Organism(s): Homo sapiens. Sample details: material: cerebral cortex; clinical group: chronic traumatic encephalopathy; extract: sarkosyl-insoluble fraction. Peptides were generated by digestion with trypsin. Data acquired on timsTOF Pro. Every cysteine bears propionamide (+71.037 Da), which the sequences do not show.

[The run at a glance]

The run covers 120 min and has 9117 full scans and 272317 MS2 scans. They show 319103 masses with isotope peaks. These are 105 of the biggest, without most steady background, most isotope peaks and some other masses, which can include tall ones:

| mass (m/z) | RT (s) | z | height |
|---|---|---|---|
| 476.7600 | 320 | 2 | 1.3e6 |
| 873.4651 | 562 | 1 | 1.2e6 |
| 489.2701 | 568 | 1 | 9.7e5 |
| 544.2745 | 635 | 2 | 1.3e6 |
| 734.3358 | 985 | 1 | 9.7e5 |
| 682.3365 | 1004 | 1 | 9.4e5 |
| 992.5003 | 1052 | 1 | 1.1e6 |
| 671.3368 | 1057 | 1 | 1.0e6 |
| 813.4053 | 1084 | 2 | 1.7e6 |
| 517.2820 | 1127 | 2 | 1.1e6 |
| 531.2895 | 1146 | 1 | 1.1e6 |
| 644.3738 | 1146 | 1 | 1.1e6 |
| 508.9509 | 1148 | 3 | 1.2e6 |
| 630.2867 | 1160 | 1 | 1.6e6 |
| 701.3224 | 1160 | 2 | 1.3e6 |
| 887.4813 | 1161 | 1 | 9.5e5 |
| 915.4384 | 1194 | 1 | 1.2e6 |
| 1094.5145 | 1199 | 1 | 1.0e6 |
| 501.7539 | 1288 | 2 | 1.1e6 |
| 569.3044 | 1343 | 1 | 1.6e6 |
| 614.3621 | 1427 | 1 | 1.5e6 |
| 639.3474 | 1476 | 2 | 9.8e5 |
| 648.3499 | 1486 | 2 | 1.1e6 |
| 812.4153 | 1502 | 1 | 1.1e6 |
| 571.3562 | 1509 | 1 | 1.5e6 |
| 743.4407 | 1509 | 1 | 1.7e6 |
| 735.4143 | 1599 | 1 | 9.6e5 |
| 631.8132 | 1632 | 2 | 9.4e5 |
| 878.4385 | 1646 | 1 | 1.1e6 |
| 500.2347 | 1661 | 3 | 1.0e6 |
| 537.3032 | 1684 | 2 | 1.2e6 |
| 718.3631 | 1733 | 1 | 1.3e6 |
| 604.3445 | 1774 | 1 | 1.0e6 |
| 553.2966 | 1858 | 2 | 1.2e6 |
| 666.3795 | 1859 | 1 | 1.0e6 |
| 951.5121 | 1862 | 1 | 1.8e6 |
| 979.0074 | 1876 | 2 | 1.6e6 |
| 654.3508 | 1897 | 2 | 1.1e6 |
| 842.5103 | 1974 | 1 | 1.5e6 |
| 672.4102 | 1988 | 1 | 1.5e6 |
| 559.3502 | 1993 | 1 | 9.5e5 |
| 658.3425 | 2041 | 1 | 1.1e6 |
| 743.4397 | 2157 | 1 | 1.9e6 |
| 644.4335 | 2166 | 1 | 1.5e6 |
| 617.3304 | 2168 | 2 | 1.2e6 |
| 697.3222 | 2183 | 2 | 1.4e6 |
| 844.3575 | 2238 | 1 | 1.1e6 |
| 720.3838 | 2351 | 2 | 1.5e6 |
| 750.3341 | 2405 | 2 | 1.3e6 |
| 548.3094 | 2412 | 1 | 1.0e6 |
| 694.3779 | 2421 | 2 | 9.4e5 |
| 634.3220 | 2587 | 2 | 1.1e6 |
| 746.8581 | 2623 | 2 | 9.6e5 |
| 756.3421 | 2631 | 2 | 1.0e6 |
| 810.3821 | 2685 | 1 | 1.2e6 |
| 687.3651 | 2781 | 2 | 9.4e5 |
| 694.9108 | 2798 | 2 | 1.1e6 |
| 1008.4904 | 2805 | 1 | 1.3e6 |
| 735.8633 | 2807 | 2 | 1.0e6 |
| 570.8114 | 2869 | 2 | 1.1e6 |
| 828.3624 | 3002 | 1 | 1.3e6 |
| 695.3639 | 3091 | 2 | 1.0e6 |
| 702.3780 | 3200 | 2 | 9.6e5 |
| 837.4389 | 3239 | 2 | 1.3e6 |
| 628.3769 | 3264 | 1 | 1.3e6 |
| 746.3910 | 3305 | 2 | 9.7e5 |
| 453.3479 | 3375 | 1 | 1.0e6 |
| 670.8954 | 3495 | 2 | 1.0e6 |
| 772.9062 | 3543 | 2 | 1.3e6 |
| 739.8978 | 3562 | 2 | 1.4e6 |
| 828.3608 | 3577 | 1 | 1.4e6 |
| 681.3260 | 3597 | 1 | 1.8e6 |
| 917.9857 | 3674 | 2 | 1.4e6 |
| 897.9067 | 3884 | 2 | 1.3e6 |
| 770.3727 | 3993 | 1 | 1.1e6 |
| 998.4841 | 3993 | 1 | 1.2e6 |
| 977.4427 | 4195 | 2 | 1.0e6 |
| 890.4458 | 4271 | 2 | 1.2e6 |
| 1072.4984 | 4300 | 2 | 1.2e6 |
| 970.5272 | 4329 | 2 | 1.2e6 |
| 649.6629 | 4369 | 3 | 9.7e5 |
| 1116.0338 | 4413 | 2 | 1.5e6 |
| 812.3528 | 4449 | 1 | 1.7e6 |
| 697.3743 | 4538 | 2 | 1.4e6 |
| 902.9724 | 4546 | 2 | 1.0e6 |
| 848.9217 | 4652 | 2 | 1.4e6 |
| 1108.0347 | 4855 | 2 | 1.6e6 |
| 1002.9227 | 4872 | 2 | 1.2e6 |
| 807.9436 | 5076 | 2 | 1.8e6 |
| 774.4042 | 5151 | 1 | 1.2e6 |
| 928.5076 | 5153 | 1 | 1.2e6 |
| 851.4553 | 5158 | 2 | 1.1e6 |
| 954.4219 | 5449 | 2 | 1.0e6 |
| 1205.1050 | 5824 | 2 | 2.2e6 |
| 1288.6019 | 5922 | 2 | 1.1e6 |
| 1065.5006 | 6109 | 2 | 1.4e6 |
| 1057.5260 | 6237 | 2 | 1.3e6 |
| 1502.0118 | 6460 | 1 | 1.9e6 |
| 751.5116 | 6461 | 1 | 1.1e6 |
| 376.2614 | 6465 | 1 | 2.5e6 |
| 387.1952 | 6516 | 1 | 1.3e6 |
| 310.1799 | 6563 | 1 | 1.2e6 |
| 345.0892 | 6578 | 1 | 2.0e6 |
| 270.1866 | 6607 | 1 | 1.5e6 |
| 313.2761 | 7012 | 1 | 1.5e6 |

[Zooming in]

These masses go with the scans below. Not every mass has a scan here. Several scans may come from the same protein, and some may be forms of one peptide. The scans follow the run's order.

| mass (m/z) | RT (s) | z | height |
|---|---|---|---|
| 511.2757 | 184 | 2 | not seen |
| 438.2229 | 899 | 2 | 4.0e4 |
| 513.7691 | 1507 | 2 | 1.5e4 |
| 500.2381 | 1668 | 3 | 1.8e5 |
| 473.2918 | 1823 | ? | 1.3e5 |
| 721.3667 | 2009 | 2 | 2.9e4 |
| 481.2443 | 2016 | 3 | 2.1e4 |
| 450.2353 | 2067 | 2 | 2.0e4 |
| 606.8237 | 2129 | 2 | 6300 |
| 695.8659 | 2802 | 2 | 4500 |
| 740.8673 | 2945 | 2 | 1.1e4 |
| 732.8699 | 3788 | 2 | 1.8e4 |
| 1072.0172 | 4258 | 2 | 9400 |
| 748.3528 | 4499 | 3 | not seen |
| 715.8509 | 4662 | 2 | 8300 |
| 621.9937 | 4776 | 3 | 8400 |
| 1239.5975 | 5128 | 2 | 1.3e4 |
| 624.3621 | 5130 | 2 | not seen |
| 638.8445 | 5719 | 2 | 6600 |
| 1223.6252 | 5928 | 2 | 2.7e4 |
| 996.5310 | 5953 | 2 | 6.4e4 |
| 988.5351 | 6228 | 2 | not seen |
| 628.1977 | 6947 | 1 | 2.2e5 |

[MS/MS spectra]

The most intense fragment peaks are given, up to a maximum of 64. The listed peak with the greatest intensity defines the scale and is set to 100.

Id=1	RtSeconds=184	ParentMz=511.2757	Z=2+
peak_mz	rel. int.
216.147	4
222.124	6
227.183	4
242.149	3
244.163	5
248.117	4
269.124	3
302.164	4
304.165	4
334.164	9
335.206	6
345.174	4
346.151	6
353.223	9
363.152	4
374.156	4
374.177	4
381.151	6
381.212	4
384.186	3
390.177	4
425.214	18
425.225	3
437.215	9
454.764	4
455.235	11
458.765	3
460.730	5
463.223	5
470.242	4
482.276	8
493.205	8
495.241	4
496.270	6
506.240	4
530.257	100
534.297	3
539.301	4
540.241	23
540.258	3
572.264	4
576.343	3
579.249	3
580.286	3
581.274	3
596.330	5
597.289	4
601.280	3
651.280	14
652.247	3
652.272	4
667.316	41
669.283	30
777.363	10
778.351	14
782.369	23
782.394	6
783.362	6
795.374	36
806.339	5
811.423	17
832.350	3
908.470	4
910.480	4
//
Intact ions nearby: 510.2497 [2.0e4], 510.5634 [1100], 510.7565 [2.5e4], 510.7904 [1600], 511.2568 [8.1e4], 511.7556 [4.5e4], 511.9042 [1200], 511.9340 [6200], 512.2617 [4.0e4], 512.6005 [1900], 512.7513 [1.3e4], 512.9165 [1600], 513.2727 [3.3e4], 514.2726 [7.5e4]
Sequence: LLQHPEER (prob. 0.99)
Annotated peaks: 530.257 y4 | 667.316 y5 | 795.374 y6 | 778.351 y6-NH3 | 777.363 y6-H2O | 334.164 y5^2+ | 493.205 HPEE internal | 908.470 y7 | 304.165 y2

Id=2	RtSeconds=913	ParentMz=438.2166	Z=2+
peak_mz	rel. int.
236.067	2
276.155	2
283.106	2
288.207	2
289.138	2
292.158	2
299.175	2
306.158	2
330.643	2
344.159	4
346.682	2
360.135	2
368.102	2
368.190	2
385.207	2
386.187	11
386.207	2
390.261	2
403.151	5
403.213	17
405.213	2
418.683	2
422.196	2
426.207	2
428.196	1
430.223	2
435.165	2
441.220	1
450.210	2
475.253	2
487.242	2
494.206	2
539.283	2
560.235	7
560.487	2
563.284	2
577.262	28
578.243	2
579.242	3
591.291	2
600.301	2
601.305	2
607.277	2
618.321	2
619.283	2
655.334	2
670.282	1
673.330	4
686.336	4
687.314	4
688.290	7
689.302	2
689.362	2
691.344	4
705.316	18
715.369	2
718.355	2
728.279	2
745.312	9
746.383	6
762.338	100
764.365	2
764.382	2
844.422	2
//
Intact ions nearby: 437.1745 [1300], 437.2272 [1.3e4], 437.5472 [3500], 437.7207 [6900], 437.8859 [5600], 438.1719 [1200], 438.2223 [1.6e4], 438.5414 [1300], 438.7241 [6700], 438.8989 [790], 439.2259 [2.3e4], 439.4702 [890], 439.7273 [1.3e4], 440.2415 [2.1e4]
Sequence: IGQCPMR (prob. 0.95)
Annotated peaks: 762.338 y6 | 577.262 y4 | 705.316 y5 | 403.213 y3 | 386.187 y3-NH3 | 745.312 y6-NH3 | 688.290 y5-NH3 | 560.235 y4-NH3 | 306.158 y2 | 289.138 y4^2+ | 360.135 GQC internal | 299.175 b3

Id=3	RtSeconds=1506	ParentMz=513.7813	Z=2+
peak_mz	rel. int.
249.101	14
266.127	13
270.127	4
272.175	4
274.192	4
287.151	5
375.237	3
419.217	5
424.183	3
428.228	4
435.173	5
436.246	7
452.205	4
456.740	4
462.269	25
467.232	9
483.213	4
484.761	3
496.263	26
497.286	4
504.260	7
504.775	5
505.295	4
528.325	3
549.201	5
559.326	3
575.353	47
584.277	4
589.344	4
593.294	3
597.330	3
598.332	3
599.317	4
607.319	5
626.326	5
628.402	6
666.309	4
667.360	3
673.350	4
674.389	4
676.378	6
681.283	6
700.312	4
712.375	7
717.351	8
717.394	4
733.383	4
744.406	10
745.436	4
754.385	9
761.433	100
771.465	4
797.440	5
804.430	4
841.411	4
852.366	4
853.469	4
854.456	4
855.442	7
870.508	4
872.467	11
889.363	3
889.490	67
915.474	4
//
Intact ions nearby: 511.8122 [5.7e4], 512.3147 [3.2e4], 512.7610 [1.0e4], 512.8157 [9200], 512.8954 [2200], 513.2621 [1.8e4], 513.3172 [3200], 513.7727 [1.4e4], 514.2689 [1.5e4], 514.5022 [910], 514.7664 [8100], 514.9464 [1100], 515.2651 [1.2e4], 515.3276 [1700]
Sequence: HQWLSTVR (prob. 0.99)
Annotated peaks: 761.433 y6 | 889.490 y7 | 575.353 y5 | 462.269 y4 | 249.101 b2-NH3 | 266.127 b2 | 872.467 y7-NH3 | 744.406 y6-NH3 | 436.246 y7-H2O^2+ | 504.775 p-H2O^2+ | 452.205 b3 | 428.228 QWL internal | 274.192 y2 | 375.237 y3

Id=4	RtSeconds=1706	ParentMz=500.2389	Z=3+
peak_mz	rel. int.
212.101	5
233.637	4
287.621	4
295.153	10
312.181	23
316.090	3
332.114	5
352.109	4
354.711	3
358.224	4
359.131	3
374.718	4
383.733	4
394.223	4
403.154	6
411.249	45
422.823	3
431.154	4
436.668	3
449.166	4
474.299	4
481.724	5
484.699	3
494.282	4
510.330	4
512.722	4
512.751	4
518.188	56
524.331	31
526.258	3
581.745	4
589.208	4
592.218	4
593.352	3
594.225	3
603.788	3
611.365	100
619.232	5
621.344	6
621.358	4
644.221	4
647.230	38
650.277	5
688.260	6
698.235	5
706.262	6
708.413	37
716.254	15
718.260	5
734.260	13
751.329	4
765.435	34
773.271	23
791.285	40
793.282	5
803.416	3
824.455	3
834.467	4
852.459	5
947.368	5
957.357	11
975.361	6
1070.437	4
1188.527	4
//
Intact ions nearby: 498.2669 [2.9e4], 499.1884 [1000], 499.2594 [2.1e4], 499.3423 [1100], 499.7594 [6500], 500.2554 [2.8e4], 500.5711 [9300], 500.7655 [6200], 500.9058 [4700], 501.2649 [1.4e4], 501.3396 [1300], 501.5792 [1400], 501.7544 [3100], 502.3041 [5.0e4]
Sequence: no reliable match

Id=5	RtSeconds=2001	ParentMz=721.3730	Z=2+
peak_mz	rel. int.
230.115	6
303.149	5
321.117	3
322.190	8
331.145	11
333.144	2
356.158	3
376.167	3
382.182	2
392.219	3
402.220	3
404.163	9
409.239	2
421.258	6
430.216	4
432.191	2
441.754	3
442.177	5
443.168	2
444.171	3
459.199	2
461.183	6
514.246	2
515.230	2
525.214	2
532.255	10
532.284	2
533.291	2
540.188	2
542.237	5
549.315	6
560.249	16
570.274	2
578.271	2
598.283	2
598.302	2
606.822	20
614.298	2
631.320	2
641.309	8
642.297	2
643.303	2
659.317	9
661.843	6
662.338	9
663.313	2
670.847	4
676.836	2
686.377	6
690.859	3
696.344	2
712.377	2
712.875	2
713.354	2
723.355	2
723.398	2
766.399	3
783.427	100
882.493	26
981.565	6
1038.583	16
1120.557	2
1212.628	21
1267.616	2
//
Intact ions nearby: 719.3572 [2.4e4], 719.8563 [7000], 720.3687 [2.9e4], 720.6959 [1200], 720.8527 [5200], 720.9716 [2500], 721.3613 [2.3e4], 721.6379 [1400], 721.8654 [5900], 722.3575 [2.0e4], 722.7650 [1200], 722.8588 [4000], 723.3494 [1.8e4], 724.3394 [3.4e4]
Sequence: TQCGVVPHQVFR (prob. 0.99)
Annotated peaks: 783.427 y6 | 882.493 y7 | 1212.628 y10 | 606.822 y10^2+ | 560.249 b5 | 1038.583 y9 | 331.145 CGV internal | 532.255 a5 | 662.338 y11-NH3^2+ | 659.317 b6 | 404.163 b3 | 641.309 b6-H2O | 322.190 y2 | 981.565 y8 | 421.258 y3 | 230.115 b2 | 686.377 y5 | 461.183 b4 | 549.315 y4 | 542.237 b5-H2O | 670.847 y11^2+ | 430.216 CGVV internal | 376.167 a3 | 766.399 y6-NH3 | 392.219 y6^2+ | 441.754 y7^2+ | 712.875 p-H2O^2+ isotope | 1267.616 b11 | 631.320 a6 | 1120.557 b10 | 712.377 p-H2O^2+ | 459.199 QCGV internal | 443.168 b4-H2O | 642.297 b6-NH3 | 532.284 y4-NH3 | 598.302 y10-NH3^2+

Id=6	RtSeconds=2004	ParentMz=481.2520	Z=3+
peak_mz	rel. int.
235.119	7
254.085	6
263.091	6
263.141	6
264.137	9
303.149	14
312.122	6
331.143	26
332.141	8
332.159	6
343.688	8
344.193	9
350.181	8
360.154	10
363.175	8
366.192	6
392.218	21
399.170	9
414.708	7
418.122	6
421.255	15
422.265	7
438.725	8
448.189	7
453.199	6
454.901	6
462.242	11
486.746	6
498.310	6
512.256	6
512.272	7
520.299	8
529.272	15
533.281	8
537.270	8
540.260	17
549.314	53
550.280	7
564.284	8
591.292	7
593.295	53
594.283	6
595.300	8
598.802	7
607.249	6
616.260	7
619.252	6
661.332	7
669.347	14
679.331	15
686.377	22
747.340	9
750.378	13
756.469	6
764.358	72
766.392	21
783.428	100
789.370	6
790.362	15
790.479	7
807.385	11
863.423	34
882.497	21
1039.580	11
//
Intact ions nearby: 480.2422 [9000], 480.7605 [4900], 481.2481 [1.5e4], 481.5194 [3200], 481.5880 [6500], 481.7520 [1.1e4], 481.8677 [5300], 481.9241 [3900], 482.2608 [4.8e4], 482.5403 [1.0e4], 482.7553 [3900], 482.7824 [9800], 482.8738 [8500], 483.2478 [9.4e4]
Same neutral mass as scan 5, in a different charge state and at about the same time. The peaks in common include that scan's y3, y4, y5, y6, y6^2+ and y7.
Sequence: TQCGVVPHQVFR (prob. 0.90)
Annotated peaks: 783.428 y6 | 549.314 y4 | 331.143 CGV internal | 686.377 y5 | 882.497 y7 | 392.218 y6^2+ | 766.392 y6-NH3 | 421.255 y3 | 669.347 y5-NH3 | 363.175 PHQ internal | 343.688 y5^2+

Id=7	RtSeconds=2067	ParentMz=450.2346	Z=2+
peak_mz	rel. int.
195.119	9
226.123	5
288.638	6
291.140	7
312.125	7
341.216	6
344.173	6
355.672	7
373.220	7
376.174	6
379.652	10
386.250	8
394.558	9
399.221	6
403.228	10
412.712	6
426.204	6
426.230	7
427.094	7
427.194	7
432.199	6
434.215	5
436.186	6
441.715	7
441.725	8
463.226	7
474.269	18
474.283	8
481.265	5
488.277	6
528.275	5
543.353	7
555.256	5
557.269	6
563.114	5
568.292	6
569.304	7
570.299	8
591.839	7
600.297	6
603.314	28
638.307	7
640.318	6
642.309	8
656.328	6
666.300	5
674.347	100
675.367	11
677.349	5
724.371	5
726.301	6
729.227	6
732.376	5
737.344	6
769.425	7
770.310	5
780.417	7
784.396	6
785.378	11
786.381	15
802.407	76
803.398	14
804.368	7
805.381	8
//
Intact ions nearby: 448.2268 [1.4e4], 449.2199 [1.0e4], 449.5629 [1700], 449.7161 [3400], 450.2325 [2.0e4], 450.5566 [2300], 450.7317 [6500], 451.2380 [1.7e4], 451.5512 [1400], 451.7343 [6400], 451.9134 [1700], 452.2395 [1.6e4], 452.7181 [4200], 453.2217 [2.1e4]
Sequence: PQAEALDR (prob. 0.99)
Annotated peaks: 674.347 y6 | 802.407 y7 | 603.314 y5 | 474.269 y4 | 785.378 y7-NH3 | 403.228 y3 | 441.715 p-NH3^2+ | 656.328 y6-H2O | 426.204 b4 | 784.396 y7-H2O | 226.123 b2

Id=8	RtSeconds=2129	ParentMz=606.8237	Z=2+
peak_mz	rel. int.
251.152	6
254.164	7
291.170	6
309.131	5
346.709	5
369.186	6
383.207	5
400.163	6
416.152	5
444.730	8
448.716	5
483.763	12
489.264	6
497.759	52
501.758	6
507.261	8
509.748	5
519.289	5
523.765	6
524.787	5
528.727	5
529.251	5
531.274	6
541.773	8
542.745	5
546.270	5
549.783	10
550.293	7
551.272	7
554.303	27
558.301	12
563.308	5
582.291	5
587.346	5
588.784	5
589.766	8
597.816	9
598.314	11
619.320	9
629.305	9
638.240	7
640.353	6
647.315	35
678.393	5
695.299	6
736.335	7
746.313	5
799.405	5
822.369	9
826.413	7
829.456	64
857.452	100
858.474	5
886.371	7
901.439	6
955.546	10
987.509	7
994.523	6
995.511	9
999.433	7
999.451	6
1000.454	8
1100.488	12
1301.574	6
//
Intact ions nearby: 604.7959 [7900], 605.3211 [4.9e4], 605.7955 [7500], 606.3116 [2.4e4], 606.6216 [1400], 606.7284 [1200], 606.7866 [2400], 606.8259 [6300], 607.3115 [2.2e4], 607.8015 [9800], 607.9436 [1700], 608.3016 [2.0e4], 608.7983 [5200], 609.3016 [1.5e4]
Sequence: RPEYTPIHLS (prob. 0.99)
Annotated peaks: 857.452 b7 | 829.456 a7 | 497.759 b8^2+ | 647.315 b5 | 554.303 b9^2+ | 598.314 p-NH3^2+ | 597.816 p-H2O^2+ | 629.305 b5-H2O | 619.320 a5 | 254.164 b2 | 994.523 b8 | 383.207 b3 | 546.270 b4

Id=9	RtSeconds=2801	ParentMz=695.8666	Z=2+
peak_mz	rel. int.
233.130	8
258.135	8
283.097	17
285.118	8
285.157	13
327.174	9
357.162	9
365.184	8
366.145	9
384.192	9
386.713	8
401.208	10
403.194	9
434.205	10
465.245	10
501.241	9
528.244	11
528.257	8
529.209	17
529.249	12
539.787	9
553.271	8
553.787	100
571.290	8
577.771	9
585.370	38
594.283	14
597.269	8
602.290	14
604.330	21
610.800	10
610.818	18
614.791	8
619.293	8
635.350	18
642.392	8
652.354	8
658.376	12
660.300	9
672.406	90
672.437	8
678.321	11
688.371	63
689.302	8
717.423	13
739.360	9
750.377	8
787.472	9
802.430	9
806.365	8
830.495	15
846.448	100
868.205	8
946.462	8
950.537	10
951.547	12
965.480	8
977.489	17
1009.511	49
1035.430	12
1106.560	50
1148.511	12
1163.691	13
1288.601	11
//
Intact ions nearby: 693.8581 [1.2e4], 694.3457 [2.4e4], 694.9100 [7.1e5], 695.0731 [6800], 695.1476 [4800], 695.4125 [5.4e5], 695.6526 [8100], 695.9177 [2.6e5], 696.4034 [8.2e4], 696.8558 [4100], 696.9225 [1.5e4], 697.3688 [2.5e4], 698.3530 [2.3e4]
Sequence: LGNPYCSPTLVR (prob. 0.99)
Annotated peaks: 846.448 y7 | 553.787 y9^2+ | 672.406 y6 | 1106.560 y9 | 1009.511 y8 | 585.370 y5 | 602.290 y10-NH3^2+ | 285.157 b3 | 528.244 b5-NH3 | 610.800 y10^2+ | 365.184 b4-NH3 | 806.365 b7

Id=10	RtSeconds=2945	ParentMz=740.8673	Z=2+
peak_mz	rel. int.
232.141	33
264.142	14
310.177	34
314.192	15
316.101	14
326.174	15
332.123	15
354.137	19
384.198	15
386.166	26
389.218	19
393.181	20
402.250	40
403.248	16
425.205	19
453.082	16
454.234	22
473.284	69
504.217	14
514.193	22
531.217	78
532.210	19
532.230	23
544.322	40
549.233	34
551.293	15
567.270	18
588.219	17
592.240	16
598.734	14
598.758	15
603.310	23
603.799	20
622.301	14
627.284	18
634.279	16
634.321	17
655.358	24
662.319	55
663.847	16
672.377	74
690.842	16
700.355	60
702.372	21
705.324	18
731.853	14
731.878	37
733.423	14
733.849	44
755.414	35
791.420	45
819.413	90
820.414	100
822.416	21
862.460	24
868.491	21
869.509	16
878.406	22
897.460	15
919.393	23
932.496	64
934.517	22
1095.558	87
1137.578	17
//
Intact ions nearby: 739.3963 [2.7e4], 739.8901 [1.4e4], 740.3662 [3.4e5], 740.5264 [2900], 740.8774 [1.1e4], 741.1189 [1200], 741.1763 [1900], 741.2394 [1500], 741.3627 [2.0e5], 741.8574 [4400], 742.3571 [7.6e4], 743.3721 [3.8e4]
Sequence: EGAQYLM(+15.99)QAAGLGR (prob. 0.99)
Annotated peaks: 819.413 y8 | 1095.558 y10 | 531.217 b5-H2O | 672.377 y7 | 473.284 y5 | 932.496 y9 | 662.319 b6 | 402.250 y4 | 544.322 y6 | 755.414 y8-CH4SO | 549.233 b5 | 232.141 y2 | 386.166 b4 | 655.358 y7-NH3 | 919.393 b8-H2O | 603.799 y11-NH3^2+ | 532.210 b5-NH3 | 634.321 a6 | 731.853 p-H2O^2+

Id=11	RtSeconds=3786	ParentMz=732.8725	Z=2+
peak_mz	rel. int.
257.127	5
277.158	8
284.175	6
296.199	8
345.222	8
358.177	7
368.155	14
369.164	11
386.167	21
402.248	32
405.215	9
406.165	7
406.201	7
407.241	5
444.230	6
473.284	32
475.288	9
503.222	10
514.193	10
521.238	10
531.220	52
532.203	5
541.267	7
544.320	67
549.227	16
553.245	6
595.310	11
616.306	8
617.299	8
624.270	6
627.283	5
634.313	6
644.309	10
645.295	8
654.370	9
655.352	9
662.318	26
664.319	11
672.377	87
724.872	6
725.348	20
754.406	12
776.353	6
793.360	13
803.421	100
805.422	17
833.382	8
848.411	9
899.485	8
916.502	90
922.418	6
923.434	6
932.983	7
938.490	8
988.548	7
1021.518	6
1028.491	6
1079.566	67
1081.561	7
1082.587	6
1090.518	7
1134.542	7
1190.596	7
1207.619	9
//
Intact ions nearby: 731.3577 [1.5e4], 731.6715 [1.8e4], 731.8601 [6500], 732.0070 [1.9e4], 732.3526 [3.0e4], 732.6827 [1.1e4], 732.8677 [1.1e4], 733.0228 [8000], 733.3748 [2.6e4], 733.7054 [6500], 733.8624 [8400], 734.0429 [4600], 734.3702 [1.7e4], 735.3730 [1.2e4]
Against scan 10, this peptide measures about 15.99 Da lighter. The peaks in common include that scan's b4, b5, b6, y4, y5, y6 and y7. Shifted by that mass: that scan's y8 to 803.421, y9 to 916.502, y10 to 1079.566.
Sequence: EGAQYLMQAAGLGR (prob. 0.99)
Annotated peaks: 803.421 y8 | 916.502 y9 | 672.377 y7 | 1079.566 y10 | 544.320 y6 | 531.220 b5-H2O | 402.248 y4 | 473.284 y5 | 662.318 b6 | 386.167 b4 | 549.227 b5 | 368.155 b4-H2O | 793.360 b7 | 644.309 b6-H2O | 521.238 a5 | 405.215 QYL internal | 655.352 y7-NH3 | 1207.619 y11 | 345.222 y3 | 645.295 b6-NH3 | 899.485 y9-NH3 | 1190.596 y11-NH3 | 444.230 LMQA internal | 532.203 b5-NH3

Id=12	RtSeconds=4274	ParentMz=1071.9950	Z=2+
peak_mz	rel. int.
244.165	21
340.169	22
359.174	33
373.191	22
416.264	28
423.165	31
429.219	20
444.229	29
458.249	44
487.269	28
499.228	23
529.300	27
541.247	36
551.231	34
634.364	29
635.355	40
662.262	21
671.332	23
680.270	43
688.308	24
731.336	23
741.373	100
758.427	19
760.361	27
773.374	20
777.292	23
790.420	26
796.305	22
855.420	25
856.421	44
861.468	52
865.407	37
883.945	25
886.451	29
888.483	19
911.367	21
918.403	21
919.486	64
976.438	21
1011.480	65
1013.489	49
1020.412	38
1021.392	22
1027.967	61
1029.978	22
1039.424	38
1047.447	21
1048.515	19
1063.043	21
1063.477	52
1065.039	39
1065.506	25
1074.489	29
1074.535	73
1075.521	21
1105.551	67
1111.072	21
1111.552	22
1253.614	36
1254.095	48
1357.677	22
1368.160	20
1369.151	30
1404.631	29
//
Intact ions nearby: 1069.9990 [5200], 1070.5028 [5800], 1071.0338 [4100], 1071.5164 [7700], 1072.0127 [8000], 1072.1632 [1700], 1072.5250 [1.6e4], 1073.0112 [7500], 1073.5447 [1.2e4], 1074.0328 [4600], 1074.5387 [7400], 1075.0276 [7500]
Sequence: MYGAQEDGSVGEGDLSCILK (prob. 0.90)
Annotated peaks: 1105.551 y10 | 919.486 y8 | 1063.477 p-NH3^2+ | 680.270 b6 | 1020.412 b10-H2O | 551.231 b5 | 423.165 b4 | 634.364 y5 | 777.292 b7-H2O | 1021.392 b10-NH3 | 662.262 b6-H2O | 1048.515 y9
Likely co-fragmented peptide: CIAVGESDGSIWNPDGIDPK (2+, m/z 1072.49): 244.165 y2 | 359.174 b3 | 529.300 y5 | 731.336 b7 | 741.373 y7 | 855.420 y8

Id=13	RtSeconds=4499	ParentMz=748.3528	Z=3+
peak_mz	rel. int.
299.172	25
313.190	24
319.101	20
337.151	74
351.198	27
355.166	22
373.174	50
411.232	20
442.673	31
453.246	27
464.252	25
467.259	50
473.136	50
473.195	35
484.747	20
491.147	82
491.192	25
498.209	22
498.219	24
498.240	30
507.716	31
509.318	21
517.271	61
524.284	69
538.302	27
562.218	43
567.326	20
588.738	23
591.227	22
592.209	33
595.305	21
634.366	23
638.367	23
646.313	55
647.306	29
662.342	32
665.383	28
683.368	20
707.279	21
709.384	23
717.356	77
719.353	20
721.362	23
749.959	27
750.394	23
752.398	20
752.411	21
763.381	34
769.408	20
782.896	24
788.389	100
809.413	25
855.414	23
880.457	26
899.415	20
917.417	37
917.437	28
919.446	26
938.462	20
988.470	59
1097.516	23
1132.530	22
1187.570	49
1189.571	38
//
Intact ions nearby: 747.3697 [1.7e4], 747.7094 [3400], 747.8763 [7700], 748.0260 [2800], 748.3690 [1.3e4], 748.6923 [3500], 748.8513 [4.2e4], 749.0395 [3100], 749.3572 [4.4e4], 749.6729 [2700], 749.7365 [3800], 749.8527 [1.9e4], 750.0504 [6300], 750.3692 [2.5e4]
Sequence: (+42.01)-M(+15.99)EDGVAGPQLGAAAEAAEAAEAR (prob. 0.90)
Annotated peaks: 788.389 y8 | 491.147 b4 | 717.356 y7 | 517.271 y5 | 988.470 y10 | 646.313 y6 | 467.259 PQLGA internal | 473.136 b4-H2O | 1187.570 y13 | 763.381 y16^2+ | 917.437 y9 | 538.302 PQLGAA internal | 299.172 QLG internal | 313.190 LGAA internal | 782.896 y17-H2O^2+ | 319.101 b2 | 899.415 y9-H2O

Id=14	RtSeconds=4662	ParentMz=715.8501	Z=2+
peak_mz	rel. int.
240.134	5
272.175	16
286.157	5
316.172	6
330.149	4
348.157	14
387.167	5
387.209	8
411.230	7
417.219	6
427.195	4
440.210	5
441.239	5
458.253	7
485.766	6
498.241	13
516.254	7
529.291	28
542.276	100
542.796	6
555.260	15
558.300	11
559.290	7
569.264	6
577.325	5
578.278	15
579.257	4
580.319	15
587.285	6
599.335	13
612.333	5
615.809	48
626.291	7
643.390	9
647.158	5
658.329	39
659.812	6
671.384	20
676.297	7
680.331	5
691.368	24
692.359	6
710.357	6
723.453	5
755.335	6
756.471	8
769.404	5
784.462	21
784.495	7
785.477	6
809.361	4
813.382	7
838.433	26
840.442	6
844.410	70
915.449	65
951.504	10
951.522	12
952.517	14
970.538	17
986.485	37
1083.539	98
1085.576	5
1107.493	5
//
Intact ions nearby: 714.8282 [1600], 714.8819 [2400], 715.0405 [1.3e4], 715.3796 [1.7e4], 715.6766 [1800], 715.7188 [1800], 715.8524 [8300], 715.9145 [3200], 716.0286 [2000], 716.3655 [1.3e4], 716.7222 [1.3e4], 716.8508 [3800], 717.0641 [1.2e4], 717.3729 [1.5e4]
Sequence: EAFPAAWEAWPR (prob. 0.99)
Annotated peaks: 542.276 y9^2+ | 1083.539 y9 | 844.410 y6 | 915.449 y7 | 615.809 y10^2+ | 658.329 y5 | 986.485 y8 | 529.291 y4 | 272.175 y2 | 555.260 PAAWE internal | 348.157 b3 | 498.241 b5-H2O | 516.254 b5 | 458.253 y3 | 559.290 a6 | 569.264 b6-H2O | 587.285 b6 | 387.167 AWE internal | 240.134 PAA internal | 427.195 b4-H2O | 330.149 b3-H2O
Likely co-fragmented peptide: RQATTIIADNIIFLSDQTK (3+, m/z 716.73): 558.300 b5 | 578.278 y5 | 671.384 b6 | 691.368 y6 | 838.433 y7 | 951.522 y8 | 970.538 b9

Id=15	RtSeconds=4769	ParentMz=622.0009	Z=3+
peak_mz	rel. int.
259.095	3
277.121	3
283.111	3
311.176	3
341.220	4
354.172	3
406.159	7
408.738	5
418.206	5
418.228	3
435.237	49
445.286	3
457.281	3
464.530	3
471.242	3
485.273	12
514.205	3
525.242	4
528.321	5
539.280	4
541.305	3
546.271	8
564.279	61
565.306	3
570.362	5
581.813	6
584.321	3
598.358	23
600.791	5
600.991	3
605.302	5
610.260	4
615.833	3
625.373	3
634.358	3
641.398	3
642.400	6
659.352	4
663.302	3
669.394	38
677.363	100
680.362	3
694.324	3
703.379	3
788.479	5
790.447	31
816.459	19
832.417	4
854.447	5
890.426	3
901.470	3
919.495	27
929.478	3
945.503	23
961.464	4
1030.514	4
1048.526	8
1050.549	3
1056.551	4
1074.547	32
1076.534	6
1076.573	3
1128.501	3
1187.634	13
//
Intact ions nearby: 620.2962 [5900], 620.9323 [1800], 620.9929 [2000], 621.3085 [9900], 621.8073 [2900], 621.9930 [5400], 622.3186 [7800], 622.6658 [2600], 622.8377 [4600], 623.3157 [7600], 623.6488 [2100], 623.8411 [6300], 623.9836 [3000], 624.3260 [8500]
Sequence: KENIIAFEEIIEPYR (prob. 0.99)
Annotated peaks: 677.363 y5 | 564.279 y4 | 435.237 y3 | 669.394 b6 | 1074.547 b9 | 790.447 y6 | 919.495 y7 | 598.358 b5 | 945.503 b8 | 816.459 b7 | 1187.634 b10 | 485.273 b4 | 546.271 y4-H2O | 1048.526 y8 | 406.159 FEE internal | 418.206 y3-NH3 | 570.362 a5 | 408.738 b7^2+ | 341.220 NII internal | 1030.514 y8-H2O | 659.352 y5-H2O | 641.398 a6 | 277.121 FE internal | 457.281 a4 | 259.095 EE internal

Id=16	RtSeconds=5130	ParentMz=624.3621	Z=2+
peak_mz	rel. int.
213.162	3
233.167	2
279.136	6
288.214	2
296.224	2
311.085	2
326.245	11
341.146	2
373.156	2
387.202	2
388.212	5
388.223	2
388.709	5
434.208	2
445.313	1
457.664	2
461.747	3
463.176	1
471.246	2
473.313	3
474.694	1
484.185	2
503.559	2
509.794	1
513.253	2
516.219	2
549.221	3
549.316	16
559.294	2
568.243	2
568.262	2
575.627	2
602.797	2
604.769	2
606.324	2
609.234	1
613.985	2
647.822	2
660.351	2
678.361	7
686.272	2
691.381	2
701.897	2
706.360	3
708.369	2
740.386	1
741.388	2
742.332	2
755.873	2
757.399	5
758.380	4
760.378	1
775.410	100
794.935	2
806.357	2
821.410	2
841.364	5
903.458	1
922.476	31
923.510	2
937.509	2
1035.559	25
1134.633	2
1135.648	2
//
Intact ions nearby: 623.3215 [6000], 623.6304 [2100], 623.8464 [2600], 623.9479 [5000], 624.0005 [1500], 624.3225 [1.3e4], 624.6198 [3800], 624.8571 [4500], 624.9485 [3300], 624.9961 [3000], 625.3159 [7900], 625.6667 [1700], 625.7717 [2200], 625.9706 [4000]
Sequence: IVLFPEGGFLR (prob. 0.99)
Annotated peaks: 775.410 y7 | 922.476 y8 | 1035.559 y9 | 549.316 y5 | 326.245 b3 | 678.361 y6 | 757.399 y7-H2O | 388.212 y7^2+ | 758.380 y7-NH3 | 461.747 y8^2+ | 473.313 b4 | 213.162 b2 | 660.351 y6-H2O | 1134.633 y10 | 341.146 PEGG internal

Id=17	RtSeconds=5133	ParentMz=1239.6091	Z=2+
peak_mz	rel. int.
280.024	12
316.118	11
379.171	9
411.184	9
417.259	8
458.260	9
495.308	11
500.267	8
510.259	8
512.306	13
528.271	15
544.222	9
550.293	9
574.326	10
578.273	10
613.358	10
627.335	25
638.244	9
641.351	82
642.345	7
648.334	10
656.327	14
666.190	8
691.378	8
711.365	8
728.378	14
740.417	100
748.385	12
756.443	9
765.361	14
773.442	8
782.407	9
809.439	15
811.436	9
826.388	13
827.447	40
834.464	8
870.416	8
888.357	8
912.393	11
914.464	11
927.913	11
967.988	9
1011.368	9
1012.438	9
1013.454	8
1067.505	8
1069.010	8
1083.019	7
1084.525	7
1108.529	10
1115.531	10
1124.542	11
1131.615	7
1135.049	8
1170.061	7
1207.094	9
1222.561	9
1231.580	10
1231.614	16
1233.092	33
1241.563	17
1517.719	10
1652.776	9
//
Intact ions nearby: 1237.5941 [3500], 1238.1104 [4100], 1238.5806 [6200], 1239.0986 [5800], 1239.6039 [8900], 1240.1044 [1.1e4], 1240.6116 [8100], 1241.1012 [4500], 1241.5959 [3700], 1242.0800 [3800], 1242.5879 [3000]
Sequence: LVEEGIVSPSDLDLVM(+15.99)SEGLGM(+15.99)R (prob. 0.90)
Annotated peaks: 740.417 b7 | 641.351 b6 | 827.447 b8 | 809.439 b8-H2O | 528.271 b5 | 765.361 y7 | 826.388 y15^2+ | 912.393 y8 | 1124.542 y10 | 613.358 a6 | 379.171 y3 | 510.259 b5-H2O | 1069.010 y20^2+

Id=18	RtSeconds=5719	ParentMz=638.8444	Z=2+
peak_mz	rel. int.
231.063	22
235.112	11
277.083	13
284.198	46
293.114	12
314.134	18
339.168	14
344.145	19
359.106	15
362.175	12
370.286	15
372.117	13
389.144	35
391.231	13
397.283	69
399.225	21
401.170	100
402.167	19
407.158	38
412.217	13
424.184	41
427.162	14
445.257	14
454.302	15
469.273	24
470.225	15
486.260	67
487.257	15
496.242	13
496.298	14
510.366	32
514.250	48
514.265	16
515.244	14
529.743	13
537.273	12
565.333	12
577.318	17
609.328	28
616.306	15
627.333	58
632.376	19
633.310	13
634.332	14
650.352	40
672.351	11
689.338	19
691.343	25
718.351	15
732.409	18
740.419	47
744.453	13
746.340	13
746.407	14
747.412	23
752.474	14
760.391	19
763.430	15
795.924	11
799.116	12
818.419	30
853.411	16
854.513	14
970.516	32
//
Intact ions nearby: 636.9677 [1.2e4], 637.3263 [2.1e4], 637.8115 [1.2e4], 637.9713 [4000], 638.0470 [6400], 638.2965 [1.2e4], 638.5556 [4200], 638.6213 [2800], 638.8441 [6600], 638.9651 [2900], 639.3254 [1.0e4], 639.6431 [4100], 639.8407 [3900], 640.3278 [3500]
Sequence: DDIGIILINQY (prob. 0.99)
Annotated peaks: 401.170 b4 | 397.283 IGII internal | 627.333 b6 | 514.250 b5 | 740.419 b7 | 284.198 IGI internal | 424.184 y3 | 650.352 y5 | 407.158 y3-NH3 | 609.328 b6-H2O | 469.273 LINQ internal | 231.063 b2 | 399.225 DIGI internal | 344.145 b3 | 763.430 y6 | 454.302 ILIN internal | 746.407 y6-NH3 | 496.242 b5-H2O | 537.273 y4 | 293.114 y2-NH3

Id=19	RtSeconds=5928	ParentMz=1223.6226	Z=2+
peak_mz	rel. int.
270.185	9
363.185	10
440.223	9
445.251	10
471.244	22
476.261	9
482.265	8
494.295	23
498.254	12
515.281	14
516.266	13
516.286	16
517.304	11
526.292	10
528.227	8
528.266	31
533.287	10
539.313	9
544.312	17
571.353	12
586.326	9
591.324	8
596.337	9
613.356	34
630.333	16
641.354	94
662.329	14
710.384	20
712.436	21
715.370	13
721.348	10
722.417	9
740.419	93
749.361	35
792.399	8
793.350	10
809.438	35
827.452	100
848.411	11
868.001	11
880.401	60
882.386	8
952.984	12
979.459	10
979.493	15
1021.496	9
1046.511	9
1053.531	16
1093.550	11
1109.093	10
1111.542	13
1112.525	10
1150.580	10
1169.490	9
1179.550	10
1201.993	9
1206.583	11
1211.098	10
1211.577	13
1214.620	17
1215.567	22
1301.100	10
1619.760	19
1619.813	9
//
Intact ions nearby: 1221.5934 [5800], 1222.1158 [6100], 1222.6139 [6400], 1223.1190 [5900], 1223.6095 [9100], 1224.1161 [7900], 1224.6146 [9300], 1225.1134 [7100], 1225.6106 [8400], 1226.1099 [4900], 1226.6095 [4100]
Relative to scan 17, this peptide measures about 31.97 Da lighter. Shared peaks include scan 17's b5, b6, b7 and b8. Moved by the same mass: that scan's y8 to 880.401.
Sequence: LVEEGIVSPSDLDLVMSEGLGMR (prob. 0.99)
Annotated peaks: 827.452 b8 | 641.354 b6 | 740.419 b7 | 880.401 y8 | 809.438 b8-H2O | 749.361 y7 | 613.356 a6 | 528.266 b5 | 471.244 b4 | 1214.620 p-H2O^2+ | 979.493 y19-H2O^2+ | 662.329 y6 | 363.185 y3 | 533.287 y5 | 476.261 y4 | 528.227 PSDLD internal

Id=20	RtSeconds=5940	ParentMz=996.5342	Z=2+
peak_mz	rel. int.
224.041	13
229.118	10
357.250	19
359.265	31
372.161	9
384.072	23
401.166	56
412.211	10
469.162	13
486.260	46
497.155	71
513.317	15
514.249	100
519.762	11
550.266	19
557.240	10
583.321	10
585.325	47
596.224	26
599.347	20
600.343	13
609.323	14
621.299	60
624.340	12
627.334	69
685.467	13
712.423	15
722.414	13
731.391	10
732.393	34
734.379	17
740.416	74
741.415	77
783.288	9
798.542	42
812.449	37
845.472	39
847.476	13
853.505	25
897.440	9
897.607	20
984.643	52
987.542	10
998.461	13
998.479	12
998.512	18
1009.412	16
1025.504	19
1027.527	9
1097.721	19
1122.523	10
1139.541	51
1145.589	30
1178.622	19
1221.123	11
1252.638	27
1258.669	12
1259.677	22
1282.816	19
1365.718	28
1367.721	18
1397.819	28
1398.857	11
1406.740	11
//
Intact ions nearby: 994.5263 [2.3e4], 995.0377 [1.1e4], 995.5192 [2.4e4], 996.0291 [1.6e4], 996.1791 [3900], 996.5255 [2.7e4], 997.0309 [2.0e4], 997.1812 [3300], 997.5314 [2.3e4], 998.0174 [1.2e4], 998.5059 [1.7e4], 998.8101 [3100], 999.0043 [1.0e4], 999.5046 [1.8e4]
Compared with scan 18, the neutral mass is about 715.38 Da heavier. Recurring here: scan 18's b4, b5, b6 and b7. Moved by the same mass: that scan's y3 to 1139.541 (y9 here), y4 to 1252.638 (y10 here), y5 to 1365.718 (y11 here).
Sequence: DDIGIILINQYIAEM(+15.99)VR (prob. 0.98)
Annotated peaks: 514.249 b5 | 740.416 b7 | 627.334 b6 | 621.299 y5 | 401.166 b4 | 1139.541 y9 | 1365.718 y11 | 1252.638 y10 | 853.505 b8 | 550.266 y4 | 1025.504 y8 | 734.379 y6 | 712.423 a7 | 609.323 b6-H2O | 722.414 b7-H2O | 1258.669 b11 | 731.391 y12-NH3^2+ | 1122.523 y9-NH3 | 897.440 y7
Likely co-fragmented peptide: KEDLVFIFWAPESAPLK (2+, m/z 995.54): 357.250 y3 | 585.325 b5 | 732.393 b6 | 741.415 y7 | 812.449 y8 | 845.472 b7 | 1145.589 y10 | 1178.622 b9

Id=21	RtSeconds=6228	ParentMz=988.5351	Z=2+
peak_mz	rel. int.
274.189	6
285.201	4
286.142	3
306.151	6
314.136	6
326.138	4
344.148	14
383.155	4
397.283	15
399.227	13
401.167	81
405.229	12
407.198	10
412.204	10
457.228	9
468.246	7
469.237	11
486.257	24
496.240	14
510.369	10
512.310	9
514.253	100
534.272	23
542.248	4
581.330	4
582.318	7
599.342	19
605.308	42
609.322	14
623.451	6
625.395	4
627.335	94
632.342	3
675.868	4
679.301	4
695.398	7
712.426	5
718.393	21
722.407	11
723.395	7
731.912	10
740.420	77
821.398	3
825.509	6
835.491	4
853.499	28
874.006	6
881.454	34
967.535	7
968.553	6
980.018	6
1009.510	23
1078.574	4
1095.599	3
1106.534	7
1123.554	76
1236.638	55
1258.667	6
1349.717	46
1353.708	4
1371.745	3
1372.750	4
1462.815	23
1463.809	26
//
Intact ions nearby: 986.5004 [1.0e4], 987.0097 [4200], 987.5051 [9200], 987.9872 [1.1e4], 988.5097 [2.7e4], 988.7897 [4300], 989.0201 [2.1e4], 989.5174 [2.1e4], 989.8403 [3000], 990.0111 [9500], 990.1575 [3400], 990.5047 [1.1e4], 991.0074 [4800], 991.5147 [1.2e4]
Against scan 20, this peptide measures about 16.00 Da lighter. Recurring here: scan 20's b4, b5, b6, b7, b8 and b11. Moved by the same mass: scan 20's y4 to 534.272, y5 to 605.308, y6 to 718.393, y7 to 881.454, y8 to 1009.510.
Sequence: DDIGIILINQYIAEMVR (prob. 0.99)
Annotated peaks: 514.253 b5 | 627.335 b6 | 401.167 b4 | 740.420 b7 | 1123.554 y9 | 1236.638 y10 | 1349.717 y11 | 605.308 y5 | 881.454 y7 | 853.499 b8 | 1463.809 y12 isotope | 486.257 a5 | 534.272 y4 | 1009.510 y8 | 1462.815 y12 | 718.393 y6 | 599.342 a6 | 397.283 IGII internal | 344.148 b3 | 609.322 b6-H2O | 496.240 b5-H2O | 399.227 DIGI internal | 405.229 y3 | 722.407 b7-H2O | 731.912 y12^2+ | 723.395 y12-NH3^2+ | 967.535 b9 | 1106.534 y9-NH3 | 1258.667 b11 | 825.509 a8 | 980.018 p-NH3^2+ | 274.189 y2 | 712.426 a7 | 326.138 b3-H2O | 1372.750 b12 isotope | 1078.574 b10-NH3 | 835.491 b8-H2O | 383.155 b4-H2O | 286.142 DIG internal | 1095.599 b10 | 1371.745 b12

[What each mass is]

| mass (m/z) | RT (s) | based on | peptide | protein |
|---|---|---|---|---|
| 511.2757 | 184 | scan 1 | LLQHPEER | SH2D5 |
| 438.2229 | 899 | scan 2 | IGQCPMR | CRYL1 |
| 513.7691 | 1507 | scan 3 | HQWLSTVR | DENND1A |
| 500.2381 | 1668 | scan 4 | unknown | - |
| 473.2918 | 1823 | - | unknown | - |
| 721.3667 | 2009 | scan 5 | TQCGVVPHQVFR | SH2D5 |
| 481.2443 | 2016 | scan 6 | TQCGVVPHQVFR | SH2D5 |
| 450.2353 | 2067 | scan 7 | PQAEALDR | AK3 |
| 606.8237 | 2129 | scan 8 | RPEYTPIHLS | RCAN1 |
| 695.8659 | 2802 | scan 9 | LGNPYCSPTLVR | SH2D5 |
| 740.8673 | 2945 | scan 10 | EGAQYLM(+15.99)QAAGLGR | SLC12A2 |
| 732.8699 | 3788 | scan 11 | EGAQYLMQAAGLGR | SLC12A2 |
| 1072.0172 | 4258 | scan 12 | MYGAQEDGSVGEGDLSCILK | LPCAT1 |
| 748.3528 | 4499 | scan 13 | (+42.01)-M(+15.99)EDGVAGPQLGAAAEAAEAAEAR | RCAN1 |
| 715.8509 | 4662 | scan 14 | EAFPAAWEAWPR | SH2D5 |
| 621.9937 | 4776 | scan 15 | KENIIAFEEIIEPYR | SLC12A2 |
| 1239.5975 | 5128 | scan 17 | LVEEGIVSPSDLDLVM(+15.99)SEGLGM(+15.99)R | CRYL1 |
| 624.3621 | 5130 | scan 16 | IVLFPEGGFLR | LPGAT1 |
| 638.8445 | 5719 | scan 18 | DDIGIILINQY | ATP6V1F |
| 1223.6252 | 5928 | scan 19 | LVEEGIVSPSDLDLVMSEGLGMR | CRYL1 |
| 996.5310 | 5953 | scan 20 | DDIGIILINQYIAEM(+15.99)VR | ATP6V1F |
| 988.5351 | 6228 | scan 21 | DDIGIILINQYIAEMVR | ATP6V1F |
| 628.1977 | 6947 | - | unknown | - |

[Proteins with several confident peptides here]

- Scans 1, 5, 6, 9 and 14: 4 peptides of SH2 domain-containing protein 5 (SH2D5, Q6ZV89). These scans cover residues 147-154, 225-236, 265-276 and 336-347 of its 423 residues.
- Scans 2, 17 and 19: 2 peptides of Lambda-crystallin homolog (CRYL1, Q9Y2S2). These scans cover residues 179-185 and 209-231 of its 319 residues.
- Scans 8 and 13: 2 peptides of Calcipressin-1 (RCAN1, P53805). These scans cover residues 1-23 and 243-252 of its 252 residues.
- Scans 10, 11 and 15: 2 peptides of Solute carrier family 12 member 2 (SLC12A2, P55011). These scans cover residues 865-878 and 1098-1112 of its 1212 residues.
- Scans 18, 20 and 21: 2 peptides of V-type proton ATPase subunit F (ATP6V1F, Q16864). These scans cover residues 59-75 of its 119 residues.